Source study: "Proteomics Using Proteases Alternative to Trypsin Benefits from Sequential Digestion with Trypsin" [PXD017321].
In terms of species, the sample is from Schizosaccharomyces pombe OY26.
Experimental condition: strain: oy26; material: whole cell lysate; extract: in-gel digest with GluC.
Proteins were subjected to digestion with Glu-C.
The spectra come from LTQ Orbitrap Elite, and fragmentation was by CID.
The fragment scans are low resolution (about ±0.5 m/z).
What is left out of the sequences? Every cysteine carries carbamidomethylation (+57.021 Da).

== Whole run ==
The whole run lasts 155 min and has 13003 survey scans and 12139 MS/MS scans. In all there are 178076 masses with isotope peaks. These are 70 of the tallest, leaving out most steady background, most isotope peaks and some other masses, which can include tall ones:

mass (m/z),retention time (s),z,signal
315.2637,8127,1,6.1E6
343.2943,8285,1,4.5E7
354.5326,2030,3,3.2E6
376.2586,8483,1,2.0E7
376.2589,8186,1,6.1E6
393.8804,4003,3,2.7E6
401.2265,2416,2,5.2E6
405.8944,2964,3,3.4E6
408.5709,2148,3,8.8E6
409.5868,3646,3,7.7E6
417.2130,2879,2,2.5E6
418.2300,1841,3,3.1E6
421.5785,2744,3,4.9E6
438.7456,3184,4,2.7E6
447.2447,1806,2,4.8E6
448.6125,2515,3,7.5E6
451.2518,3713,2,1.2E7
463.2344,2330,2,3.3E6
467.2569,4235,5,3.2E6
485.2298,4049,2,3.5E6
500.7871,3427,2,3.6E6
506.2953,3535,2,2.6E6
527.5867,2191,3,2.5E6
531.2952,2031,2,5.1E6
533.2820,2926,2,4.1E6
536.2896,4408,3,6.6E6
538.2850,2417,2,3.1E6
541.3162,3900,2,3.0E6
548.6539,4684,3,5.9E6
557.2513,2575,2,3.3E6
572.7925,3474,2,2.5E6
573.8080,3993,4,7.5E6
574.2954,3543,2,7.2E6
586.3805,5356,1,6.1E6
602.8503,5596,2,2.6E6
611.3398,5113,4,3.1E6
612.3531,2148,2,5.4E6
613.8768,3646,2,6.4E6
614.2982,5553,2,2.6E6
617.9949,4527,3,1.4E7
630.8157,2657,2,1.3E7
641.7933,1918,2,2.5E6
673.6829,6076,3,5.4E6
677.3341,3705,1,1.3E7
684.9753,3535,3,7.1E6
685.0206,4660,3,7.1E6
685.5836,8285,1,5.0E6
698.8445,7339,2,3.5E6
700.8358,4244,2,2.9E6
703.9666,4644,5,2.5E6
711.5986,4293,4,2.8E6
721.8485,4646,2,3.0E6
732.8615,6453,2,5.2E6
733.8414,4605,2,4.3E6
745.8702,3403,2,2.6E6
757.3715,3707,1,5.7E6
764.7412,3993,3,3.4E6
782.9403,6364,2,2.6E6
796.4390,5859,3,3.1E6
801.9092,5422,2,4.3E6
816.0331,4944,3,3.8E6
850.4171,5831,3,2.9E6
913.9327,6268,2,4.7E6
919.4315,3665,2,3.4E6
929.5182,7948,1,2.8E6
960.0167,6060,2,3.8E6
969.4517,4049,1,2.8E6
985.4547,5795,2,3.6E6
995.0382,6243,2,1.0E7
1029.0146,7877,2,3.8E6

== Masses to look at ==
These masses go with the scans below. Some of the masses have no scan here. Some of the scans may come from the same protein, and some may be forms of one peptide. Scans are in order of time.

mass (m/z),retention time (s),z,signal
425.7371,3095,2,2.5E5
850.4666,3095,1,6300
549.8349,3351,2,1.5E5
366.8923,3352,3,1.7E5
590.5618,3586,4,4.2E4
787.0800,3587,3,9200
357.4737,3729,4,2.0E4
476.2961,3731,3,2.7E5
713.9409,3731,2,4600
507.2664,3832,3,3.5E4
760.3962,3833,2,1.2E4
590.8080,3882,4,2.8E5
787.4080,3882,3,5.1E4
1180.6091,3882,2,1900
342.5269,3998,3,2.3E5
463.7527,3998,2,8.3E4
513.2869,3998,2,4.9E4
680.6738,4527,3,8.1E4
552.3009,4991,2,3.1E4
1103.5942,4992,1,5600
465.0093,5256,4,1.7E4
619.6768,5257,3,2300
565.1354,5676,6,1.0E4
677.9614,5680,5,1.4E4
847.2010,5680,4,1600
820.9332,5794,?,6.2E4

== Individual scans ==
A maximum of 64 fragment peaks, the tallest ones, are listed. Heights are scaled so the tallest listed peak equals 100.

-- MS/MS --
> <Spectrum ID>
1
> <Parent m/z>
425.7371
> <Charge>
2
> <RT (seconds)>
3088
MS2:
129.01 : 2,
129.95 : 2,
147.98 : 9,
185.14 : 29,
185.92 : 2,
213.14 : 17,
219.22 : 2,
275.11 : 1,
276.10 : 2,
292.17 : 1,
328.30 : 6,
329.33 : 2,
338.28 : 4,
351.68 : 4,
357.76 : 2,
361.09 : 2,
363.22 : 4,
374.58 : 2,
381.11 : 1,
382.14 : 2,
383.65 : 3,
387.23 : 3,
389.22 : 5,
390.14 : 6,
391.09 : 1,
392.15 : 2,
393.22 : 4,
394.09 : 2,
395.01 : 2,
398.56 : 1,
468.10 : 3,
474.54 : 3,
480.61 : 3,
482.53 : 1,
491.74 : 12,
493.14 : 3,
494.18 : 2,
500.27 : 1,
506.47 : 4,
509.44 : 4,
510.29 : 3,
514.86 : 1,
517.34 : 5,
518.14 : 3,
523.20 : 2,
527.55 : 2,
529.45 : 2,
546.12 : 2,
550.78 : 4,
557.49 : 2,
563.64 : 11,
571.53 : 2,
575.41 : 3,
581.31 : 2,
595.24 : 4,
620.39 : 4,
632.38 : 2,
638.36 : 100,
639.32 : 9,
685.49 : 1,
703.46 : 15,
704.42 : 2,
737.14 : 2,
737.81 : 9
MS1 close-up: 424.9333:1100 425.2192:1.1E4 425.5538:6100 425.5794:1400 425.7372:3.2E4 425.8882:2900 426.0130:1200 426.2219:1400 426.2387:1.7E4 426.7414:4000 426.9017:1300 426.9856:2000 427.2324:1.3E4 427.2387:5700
Ion assignments:
- 147.98: y1
- 219.22: y2
- 276.10: y3
- 638.36: y6
- 213.14: b2
- 575.41: b5
- 632.38: b6
- 703.46: b7
- 620.39: y6-H2O
- 185.14: a2
- 639.32: y6 13C
- 704.42: b7 13C
Possible identities:
- LVKSFGAE: high
Source protein: Alcohol dehydrogenase (adh1, P00332)

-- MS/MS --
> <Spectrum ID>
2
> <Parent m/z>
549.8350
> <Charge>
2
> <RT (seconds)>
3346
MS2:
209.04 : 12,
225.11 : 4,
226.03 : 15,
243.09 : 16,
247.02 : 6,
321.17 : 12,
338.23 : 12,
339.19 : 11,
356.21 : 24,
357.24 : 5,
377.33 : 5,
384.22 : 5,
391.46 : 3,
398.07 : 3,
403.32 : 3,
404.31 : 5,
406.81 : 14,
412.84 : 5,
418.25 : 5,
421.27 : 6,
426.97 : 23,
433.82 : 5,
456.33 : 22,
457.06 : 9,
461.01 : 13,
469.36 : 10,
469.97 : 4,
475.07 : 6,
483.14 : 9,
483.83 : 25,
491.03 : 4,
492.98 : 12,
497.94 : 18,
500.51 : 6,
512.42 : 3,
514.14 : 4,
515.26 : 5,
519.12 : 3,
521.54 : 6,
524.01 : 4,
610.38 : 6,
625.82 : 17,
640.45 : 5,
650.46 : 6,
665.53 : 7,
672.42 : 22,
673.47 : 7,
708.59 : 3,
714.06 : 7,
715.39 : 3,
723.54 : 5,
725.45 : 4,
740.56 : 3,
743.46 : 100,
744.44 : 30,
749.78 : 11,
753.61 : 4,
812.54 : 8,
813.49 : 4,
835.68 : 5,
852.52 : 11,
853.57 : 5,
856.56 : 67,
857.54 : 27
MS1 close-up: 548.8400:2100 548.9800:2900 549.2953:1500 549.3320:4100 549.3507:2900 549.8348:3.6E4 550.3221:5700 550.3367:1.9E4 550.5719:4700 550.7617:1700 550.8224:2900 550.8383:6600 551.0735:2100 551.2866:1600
Ion assignments:
- 247.02: y2
- 672.42: y6
- 743.46: y7
- 856.56: y8
- 492.98: y9++
- 243.09: b2
- 356.21: b3
- 640.45: b6
- 753.61: b7
- 852.52: b8
- 426.97: b8++
- 225.11: b2-H2O
- 226.03: b2-NH3
- 338.23: b3-H2O
- 456.33: a5
- 357.24: b3 13C
- 673.47: y6 13C
- 744.44: y7 13C
- 853.57: b8 13C
- 857.54: y8 13C
Possible identities:
- NKIAGRIVLD: high
Source protein: Alcohol dehydrogenase (adh1, P00332)

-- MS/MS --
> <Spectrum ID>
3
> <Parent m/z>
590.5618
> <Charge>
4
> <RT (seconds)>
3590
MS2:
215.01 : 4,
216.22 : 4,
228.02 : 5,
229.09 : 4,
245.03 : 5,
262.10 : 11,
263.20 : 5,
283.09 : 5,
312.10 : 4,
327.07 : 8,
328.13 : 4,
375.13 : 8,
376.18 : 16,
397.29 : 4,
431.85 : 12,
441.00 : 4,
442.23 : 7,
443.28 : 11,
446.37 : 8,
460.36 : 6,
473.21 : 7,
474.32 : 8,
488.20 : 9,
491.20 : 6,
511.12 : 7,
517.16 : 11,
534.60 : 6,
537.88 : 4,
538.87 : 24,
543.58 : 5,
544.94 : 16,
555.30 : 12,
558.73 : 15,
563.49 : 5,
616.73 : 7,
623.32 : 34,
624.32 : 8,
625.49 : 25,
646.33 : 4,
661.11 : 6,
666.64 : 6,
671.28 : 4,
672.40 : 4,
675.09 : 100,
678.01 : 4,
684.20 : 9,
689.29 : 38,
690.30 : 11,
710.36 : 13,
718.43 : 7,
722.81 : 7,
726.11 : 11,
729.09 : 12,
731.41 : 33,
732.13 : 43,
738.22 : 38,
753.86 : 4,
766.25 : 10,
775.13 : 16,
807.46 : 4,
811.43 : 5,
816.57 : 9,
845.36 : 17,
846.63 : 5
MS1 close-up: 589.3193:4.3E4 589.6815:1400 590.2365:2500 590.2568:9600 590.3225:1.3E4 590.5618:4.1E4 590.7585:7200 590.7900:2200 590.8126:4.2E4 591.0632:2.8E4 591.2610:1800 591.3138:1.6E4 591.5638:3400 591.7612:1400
Ion assignments:
- 623.32: y5
- 710.36: y6
- 811.43: y7
- 625.49: b14++
- 675.09: b15++
- 731.41: b16++
- 488.20: b16+++
- 775.13: b17++
- 517.16: b17+++
- 738.22: b23+++
- 816.57: b18-H2O++
- 624.32: y5 13C
Possible identities:
- AVKAATNGGAHGTLVLSTSPKSYE: fairly high
Source protein: Alcohol dehydrogenase (adh1, P00332)

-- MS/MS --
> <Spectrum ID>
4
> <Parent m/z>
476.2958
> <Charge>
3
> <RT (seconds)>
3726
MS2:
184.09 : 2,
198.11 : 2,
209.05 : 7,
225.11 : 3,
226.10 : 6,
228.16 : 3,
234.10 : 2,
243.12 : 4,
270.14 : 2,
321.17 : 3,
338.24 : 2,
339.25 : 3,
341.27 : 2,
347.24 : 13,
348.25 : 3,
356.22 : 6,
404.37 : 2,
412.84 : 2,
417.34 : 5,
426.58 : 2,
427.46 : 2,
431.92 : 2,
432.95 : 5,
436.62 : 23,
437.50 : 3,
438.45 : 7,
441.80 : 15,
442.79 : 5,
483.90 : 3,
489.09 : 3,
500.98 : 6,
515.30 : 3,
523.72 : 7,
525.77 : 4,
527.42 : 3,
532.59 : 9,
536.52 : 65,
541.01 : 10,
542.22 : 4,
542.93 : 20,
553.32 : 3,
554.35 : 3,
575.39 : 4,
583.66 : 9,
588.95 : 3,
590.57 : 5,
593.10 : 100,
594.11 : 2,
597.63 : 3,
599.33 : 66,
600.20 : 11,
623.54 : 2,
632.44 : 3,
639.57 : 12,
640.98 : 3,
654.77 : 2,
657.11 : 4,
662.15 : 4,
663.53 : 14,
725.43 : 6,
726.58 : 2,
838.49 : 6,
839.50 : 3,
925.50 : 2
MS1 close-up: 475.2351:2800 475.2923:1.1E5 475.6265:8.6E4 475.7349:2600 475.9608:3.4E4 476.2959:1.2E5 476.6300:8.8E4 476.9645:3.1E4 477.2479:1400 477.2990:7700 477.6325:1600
Relative to scan 2, the neutral mass is about 328.21 Da heavier. The peaks in common include that scan's b2 and b3. Shifted by that mass, divided by the ion's charge: scan 2's y2 to 575.39 (y5 here), y9++ to 657.11 (y12++ here).
Ion assignments:
- 234.10: y2
- 347.24: y3
- 575.39: y5
- 500.98: y9++
- 536.52: y10++
- 593.10: y11++
- 657.11: y12++
- 243.12: b2
- 356.22: b3
- 541.01: b10++
- 640.98: b12++
- 225.11: b2-H2O
- 339.25: b3-NH3
Possible identities:
- NKIAGRIVLDLSK: high
Source protein: Alcohol dehydrogenase (adh1, P00332)

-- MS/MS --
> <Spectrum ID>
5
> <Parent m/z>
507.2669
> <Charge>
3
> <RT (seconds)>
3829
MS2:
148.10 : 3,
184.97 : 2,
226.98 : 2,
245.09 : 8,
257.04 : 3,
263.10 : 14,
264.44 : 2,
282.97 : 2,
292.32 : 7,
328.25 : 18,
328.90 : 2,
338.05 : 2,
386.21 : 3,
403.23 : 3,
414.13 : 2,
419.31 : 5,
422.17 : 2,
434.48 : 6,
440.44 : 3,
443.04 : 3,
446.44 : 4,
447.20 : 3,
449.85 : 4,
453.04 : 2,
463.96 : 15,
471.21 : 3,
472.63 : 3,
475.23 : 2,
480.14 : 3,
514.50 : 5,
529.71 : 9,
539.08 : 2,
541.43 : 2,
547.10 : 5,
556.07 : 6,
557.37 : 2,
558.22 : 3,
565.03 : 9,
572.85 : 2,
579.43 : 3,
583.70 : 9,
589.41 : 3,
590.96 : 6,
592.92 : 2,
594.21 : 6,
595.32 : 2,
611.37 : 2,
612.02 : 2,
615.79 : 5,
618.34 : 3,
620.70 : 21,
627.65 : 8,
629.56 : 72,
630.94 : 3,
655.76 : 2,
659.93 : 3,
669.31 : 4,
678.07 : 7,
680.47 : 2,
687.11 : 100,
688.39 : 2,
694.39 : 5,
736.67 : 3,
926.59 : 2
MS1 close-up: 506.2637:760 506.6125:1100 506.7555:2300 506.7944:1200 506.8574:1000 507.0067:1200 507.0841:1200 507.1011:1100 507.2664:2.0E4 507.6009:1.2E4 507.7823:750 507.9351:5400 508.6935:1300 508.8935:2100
Ion assignments:
- 148.10: y1
- 263.10: y2
- 594.21: y5
- 386.21: b4
- 926.59: b9
- 463.96: b9++
- 565.03: b11++
- 629.56: b12++
- 687.11: b13++
- 475.23: y4-H2O
- 620.70: b12-H2O++
- 595.32: y5 13C
Possible identities:
- GKSLKLDAITTEDE: high
Source protein: Ran GTPase-activating protein 1 (rna1, P41391)

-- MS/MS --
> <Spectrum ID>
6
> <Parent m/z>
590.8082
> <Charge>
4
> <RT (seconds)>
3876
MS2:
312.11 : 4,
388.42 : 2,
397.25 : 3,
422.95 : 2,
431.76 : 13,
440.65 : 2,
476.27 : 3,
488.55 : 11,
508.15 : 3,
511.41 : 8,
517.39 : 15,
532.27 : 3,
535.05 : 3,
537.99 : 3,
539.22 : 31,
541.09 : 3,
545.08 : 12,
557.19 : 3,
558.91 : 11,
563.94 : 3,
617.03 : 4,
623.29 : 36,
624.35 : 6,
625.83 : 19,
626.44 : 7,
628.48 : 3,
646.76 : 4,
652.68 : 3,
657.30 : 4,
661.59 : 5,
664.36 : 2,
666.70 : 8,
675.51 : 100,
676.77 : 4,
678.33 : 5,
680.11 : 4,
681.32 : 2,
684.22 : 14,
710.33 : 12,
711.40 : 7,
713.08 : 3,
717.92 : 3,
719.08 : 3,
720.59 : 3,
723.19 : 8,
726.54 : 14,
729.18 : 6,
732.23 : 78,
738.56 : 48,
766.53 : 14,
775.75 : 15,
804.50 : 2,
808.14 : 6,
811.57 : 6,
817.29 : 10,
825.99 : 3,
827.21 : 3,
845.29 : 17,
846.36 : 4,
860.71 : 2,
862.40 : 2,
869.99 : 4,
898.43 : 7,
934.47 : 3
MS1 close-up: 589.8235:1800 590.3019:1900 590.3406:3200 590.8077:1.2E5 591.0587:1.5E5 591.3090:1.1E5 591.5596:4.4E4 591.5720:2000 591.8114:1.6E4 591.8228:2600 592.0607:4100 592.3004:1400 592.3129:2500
Compared with scan 3, this peptide measures about 0.99 Da heavier. The peaks in common include scan 3's b14++, b15++, b16+++, b17+++, b23+++, y5 and y6.
Ion assignments:
- 623.29: y5
- 710.33: y6
- 898.43: y8
- 657.30: b7
- 625.83: b14++
- 675.51: b15++
- 732.23: b16++
- 488.55: b16+++
- 775.75: b17++
- 517.39: b17+++
- 684.22: b22+++
- 738.56: b23+++
- 723.19: b16-H2O++
- 766.53: b17-H2O++
- 666.70: b15-H2O++ or b15-NH3++
- 817.29: b18-H2O++ or b18-NH3++
- 624.35: y5 13C
- 711.40: y6 13C
Possible identities:
- AVKAATN[+0.9840]GGAHGTLVLSTSPKSYE: medium
Source protein: Alcohol dehydrogenase (adh1, P00332), if the peptide is right

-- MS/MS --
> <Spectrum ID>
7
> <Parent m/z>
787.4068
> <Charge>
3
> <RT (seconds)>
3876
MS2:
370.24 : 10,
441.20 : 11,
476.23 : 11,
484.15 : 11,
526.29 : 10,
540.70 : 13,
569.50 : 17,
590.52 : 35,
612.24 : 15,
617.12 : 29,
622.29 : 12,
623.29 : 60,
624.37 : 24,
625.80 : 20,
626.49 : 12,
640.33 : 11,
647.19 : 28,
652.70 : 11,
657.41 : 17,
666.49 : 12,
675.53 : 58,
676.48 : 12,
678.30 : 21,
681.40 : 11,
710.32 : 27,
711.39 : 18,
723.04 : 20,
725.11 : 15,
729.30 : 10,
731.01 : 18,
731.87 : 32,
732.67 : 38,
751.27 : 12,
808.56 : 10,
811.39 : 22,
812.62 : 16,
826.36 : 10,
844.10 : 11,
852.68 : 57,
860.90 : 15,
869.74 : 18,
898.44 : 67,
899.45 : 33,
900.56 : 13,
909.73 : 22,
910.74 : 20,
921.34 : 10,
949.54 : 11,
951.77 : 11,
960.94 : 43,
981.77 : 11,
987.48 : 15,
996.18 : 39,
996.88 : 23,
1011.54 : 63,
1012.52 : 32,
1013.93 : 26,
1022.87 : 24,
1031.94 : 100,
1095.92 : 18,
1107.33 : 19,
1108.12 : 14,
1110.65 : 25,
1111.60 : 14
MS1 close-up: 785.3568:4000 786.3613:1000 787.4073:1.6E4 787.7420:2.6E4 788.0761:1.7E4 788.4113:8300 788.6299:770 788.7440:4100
Relative to scan 3, this peptide measures about 0.98 Da heavier. The peaks in common include scan 3's b14++, b15++, b16++, y5, y6 and y7.
Ion assignments:
- 526.29: y4
- 623.29: y5
- 710.32: y6
- 811.39: y7
- 898.44: y8
- 1011.54: y9
- 1110.65: y10
- 852.68: y17++
- 960.94: y19++
- 996.18: y20++
- 1031.94: y21++
- 370.24: b4
- 441.20: b5
- 657.41: b7
- 569.50: b13++
- 625.80: b14++
- 675.53: b15++
- 731.87: b16++
- 869.74: b19++
- 1107.33: b23++
- 640.33: b7-NH3
- 666.49: b15-H2O++
- 723.04: b16-H2O++
- 624.37: y5 13C
- 899.45: y8 13C
- 1012.52: y9 13C
- 1111.60: y10 13C
Possible identities:
- AVKAATN[+0.9840]GGAHGTLVLSTSPKSYE: fairly high
Source protein: Alcohol dehydrogenase (adh1, P00332)

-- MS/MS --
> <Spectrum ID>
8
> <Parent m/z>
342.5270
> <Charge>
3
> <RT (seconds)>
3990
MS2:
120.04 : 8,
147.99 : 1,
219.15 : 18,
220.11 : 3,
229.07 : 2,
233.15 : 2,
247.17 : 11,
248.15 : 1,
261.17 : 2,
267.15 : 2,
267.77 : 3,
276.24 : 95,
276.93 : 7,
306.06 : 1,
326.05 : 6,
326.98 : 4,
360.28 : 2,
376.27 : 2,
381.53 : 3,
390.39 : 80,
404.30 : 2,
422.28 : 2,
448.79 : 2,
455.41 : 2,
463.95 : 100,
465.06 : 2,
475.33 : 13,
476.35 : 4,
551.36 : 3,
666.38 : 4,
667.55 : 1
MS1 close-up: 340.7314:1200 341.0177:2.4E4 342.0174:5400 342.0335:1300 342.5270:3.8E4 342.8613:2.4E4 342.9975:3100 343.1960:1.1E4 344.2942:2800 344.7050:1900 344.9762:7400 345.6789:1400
Ion assignments:
- 276.24: y2
- 404.30: y3
- 551.36: y4
- 666.38: y5
- 390.39: y6++
- 463.95: y7++
- 247.17: b2
- 360.28: b3
- 475.33: b4
- 219.15: a2
- 120.04: immonium F
- 476.35: b4 13C
- 667.55: y5 13C
Possible identities:
- VFLDFKKE: high
Source protein: Alcohol dehydrogenase (adh1, P00332)

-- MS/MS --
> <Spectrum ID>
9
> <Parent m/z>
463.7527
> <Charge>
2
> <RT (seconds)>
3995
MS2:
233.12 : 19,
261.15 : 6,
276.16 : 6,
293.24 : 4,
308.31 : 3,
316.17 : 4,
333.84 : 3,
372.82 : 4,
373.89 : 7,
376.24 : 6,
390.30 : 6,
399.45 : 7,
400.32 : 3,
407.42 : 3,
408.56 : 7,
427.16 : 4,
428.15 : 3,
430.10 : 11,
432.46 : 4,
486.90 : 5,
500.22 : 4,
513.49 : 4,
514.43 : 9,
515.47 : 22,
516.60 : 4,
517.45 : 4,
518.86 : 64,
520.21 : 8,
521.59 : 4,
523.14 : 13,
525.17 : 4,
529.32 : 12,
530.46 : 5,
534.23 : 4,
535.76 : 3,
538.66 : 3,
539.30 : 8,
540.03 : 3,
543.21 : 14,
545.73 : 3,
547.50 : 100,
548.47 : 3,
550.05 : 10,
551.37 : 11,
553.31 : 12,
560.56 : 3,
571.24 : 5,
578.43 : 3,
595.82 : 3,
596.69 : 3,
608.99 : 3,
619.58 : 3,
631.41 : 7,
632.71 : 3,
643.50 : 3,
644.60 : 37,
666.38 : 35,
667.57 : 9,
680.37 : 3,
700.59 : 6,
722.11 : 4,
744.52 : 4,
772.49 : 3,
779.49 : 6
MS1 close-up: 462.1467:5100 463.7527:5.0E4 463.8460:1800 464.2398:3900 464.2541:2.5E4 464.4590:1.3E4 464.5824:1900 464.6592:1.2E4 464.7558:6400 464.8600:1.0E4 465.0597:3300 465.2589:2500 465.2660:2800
Relative to scan 8, the neutral mass is about 99.07 Da lighter. The two peak together, so the shorter may have broken off the longer in the ion source. Recurring here: scan 8's y2, y4 and y5. Moved by the same mass: that scan's b3 to 261.15 (b2 here), b4 to 376.24 (b3 here).
Ion assignments:
- 276.16: y2
- 551.37: y4
- 666.38: y5
- 261.15: b2
- 376.24: b3
- 233.12: a2
- 667.57: y5 13C
Possible identities:
- FLDFKKE: medium
Source protein: Alcohol dehydrogenase (adh1, P00332), if the peptide is right

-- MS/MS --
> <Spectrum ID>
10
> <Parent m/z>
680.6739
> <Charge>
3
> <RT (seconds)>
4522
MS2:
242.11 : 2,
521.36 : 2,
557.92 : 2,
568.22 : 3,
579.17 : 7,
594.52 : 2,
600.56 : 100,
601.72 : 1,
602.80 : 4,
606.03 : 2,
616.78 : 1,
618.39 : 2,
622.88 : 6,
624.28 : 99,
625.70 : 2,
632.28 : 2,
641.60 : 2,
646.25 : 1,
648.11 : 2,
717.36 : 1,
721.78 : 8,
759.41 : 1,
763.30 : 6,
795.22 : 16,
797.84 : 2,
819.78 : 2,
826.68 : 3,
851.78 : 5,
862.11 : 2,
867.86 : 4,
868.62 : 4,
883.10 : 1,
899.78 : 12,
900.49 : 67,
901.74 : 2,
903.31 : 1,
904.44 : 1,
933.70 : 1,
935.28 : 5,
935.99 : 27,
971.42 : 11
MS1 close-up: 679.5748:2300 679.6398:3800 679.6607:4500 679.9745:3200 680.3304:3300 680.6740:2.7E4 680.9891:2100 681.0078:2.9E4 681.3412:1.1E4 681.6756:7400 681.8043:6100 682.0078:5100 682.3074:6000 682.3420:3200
Ion assignments:
- 721.78: y12++
- 795.22: y13++
- 851.78: y14++
- 899.78: y15++
- 600.56: y15+++
- 935.28: y16++
- 624.28: y16+++
- 971.42: y17++
- 826.68: b15++
Possible identities:
- VAAPIM[+15.9949]CAGITCYRALKE: fairly high
Source protein: Alcohol dehydrogenase (adh1, P00332)

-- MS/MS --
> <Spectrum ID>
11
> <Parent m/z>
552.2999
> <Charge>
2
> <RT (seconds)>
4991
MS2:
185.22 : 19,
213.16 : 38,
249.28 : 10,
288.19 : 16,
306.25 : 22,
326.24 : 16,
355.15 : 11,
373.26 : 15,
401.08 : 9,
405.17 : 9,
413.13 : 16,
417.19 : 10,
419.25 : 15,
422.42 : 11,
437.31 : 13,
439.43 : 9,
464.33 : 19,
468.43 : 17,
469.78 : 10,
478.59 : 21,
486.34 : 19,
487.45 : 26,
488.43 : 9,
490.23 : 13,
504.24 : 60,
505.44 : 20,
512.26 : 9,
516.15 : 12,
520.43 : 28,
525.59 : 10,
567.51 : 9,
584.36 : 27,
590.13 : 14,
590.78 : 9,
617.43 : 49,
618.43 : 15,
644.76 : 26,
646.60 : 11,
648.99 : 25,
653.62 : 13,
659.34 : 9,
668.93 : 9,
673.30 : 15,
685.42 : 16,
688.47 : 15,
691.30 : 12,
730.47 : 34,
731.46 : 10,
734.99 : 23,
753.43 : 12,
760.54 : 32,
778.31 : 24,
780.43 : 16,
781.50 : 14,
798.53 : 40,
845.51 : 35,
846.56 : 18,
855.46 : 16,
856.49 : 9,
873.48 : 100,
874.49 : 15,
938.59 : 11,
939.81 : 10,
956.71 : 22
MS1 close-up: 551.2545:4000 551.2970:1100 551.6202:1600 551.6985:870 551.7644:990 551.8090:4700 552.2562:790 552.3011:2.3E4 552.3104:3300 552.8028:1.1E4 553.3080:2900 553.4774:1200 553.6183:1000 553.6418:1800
Ion assignments:
- 249.28: y2
- 306.25: y3
- 419.25: y4
- 520.43: y5
- 691.30: y7
- 778.31: y8
- 213.16: b2
- 326.24: b3
- 413.13: b4
- 584.36: b6
- 685.42: b7
- 798.53: b8
- 855.46: b9
- 956.71: b10
- 288.19: y3-H2O
- 780.43: b8-H2O
- 938.59: b10-H2O
- 185.22: a2
- 856.49: b9 13C
Possible identities:
- IVLSGNTIGTE: high
Source protein: Ran GTPase-activating protein 1 (rna1, P41391)

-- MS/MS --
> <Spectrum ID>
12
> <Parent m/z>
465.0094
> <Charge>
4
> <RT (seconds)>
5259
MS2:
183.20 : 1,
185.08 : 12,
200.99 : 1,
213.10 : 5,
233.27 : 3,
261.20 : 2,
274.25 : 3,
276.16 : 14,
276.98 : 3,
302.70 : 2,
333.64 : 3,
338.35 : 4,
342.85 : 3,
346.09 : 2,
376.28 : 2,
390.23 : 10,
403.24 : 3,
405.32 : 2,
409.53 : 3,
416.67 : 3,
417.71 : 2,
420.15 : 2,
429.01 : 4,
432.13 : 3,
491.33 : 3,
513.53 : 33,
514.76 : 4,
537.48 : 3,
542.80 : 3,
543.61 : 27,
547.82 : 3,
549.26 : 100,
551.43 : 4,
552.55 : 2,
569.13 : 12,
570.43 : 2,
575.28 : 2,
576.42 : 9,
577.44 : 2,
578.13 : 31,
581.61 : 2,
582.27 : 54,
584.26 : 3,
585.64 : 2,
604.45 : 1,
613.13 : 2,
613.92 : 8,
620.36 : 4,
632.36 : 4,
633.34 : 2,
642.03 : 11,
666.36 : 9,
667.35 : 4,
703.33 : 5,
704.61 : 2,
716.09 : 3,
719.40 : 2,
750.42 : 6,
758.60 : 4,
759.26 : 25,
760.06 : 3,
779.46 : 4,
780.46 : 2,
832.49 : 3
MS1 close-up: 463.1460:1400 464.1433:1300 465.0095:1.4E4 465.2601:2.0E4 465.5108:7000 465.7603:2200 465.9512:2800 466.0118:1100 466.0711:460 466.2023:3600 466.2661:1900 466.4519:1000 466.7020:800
Against scan 8, the neutral mass is about 831.45 Da heavier. Recurring here: that scan's y2, y4, y5 and y6++.
Ion assignments:
- 276.16: y2
- 551.43: y4
- 666.36: y5
- 333.64: y5++
- 779.46: y6
- 390.23: y6++
- 513.53: y8++
- 578.13: y9++
- 642.03: y11++
- 759.26: y13++
- 549.26: y14+++
- 582.27: y15+++
- 213.10: b2
- 575.28: b5
- 632.36: b6
- 703.33: b7
- 832.49: b8
- 185.08: a2
- 569.13: y9-H2O++ or y9-NH3++
- 552.55: y4 13C
- 633.34: b6 13C
- 667.35: y5 13C
- 780.46: y6 13C
Possible identities:
- LVKSFGAEVFLDFKKE: high
Source protein: Alcohol dehydrogenase (adh1, P00332)

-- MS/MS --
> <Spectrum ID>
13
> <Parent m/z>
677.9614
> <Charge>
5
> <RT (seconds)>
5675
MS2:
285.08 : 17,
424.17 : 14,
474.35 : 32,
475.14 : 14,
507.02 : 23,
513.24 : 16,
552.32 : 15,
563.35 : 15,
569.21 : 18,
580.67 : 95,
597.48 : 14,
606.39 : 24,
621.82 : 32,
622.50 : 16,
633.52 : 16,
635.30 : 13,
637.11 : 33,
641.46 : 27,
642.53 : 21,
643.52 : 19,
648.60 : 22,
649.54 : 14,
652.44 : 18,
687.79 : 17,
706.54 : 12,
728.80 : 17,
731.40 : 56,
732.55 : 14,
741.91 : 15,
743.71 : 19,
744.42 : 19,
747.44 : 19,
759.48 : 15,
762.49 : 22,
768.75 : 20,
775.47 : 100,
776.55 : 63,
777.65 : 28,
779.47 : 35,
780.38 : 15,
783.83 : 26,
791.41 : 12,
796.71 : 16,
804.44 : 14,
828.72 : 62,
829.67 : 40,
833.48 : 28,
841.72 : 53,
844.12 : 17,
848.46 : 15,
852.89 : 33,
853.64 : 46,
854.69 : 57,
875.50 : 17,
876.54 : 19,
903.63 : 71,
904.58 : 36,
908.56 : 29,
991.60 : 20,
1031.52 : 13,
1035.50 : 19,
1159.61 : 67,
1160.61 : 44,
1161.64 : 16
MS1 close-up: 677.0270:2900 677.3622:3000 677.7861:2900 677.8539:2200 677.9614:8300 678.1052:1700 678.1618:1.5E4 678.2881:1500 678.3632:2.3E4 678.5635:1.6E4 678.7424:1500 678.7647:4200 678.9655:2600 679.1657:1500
Ion assignments:
- 285.08: y2
- 848.46: y6
- 474.35: y7++
- 1159.61: y9
- 804.44: y13++
- 852.89: y14++
- 569.21: y14+++
- 741.91: y18+++
- 828.72: y20+++
- 563.35: b5
- 775.47: b7
- 903.63: b8
- 841.72: b14++
- 776.55: b7 13C
- 904.58: b8 13C
- 1160.61: y9 13C
Possible identities:
- YVSRGLVKPYYKVQPFSTLPDVYRLMHE: high
Source protein: Alcohol dehydrogenase (adh1, P00332)

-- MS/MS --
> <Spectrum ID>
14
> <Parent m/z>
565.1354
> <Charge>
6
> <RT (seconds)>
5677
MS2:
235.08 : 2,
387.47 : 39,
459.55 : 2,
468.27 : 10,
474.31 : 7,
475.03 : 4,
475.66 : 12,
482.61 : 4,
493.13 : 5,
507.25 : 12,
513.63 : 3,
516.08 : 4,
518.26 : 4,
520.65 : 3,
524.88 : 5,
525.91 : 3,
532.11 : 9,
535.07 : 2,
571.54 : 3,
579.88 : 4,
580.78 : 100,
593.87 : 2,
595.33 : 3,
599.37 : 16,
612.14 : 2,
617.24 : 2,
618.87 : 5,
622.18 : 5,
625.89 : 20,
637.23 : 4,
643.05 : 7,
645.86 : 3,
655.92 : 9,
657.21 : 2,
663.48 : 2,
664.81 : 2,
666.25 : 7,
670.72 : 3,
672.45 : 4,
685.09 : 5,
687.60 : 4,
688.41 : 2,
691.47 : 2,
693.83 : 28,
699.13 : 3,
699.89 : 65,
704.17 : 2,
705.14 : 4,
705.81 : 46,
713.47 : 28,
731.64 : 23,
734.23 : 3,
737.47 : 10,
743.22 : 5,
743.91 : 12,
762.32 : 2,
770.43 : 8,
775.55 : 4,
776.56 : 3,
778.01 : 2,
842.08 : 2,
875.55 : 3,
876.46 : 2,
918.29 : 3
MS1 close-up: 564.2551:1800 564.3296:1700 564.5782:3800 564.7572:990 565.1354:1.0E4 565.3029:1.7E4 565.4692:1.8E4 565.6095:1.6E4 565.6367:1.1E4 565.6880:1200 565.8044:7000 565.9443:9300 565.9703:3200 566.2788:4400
Ion assignments:
- 532.11: y8++
- 580.78: y9++
- 705.81: b18+++
Possible identities:
- YVSRGLVKPYYKVQPFSTLPDVYRLMHE: fairly high
Source protein: Alcohol dehydrogenase (adh1, P00332)

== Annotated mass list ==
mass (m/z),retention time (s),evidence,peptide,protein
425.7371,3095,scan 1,LVKSFGAE,adh1
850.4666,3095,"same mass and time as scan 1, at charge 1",LVKSFGAE,adh1
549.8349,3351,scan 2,NKIAGRIVLD,adh1
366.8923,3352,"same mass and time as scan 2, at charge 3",NKIAGRIVLD,adh1
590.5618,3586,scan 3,AVKAATNGGAHGTLVLSTSPKSYE,adh1
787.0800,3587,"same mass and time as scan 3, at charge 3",AVKAATNGGAHGTLVLSTSPKSYE,adh1
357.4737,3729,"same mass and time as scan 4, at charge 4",NKIAGRIVLDLSK,adh1
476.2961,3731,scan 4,NKIAGRIVLDLSK,adh1
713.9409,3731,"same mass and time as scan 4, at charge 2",NKIAGRIVLDLSK,adh1
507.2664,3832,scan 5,GKSLKLDAITTEDE,rna1
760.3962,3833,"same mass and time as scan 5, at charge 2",GKSLKLDAITTEDE,rna1
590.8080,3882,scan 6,AVKAATN[+0.9840]GGAHGTLVLSTSPKSYE (uncertain),"adh1, if the peptide is right"
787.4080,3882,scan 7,AVKAATN[+0.9840]GGAHGTLVLSTSPKSYE,adh1
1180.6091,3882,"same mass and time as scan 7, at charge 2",AVKAATN[+0.9840]GGAHGTLVLSTSPKSYE,adh1
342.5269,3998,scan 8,VFLDFKKE,adh1
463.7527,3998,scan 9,FLDFKKE (uncertain),"adh1, if the peptide is right"
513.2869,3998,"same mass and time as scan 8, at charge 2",VFLDFKKE,adh1
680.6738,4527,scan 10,VAAPIM[+15.9949]CAGITCYRALKE,adh1
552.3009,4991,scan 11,IVLSGNTIGTE,rna1
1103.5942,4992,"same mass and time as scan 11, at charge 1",IVLSGNTIGTE,rna1
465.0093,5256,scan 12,LVKSFGAEVFLDFKKE,adh1
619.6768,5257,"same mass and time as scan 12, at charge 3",LVKSFGAEVFLDFKKE,adh1
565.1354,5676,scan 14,YVSRGLVKPYYKVQPFSTLPDVYRLMHE,adh1
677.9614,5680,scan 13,YVSRGLVKPYYKVQPFSTLPDVYRLMHE,adh1
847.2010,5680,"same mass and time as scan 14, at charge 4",YVSRGLVKPYYKVQPFSTLPDVYRLMHE,adh1
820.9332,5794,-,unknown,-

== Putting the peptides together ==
- Scans 1, 2, 3, 4, 7, 8, 10, 12, 13 and 14: 8 peptides of Alcohol dehydrogenase (adh1, P00332). These scans cover residues 150-167, 212-227, 233-256 and 310-350 of its 350 residues. Scans 6 and 9 may belong here too.
- Scans 5 and 11: 2 peptides of Ran GTPase-activating protein 1 (rna1, P41391). These scans cover residues 8-21 and 37-47 of its 386 residues.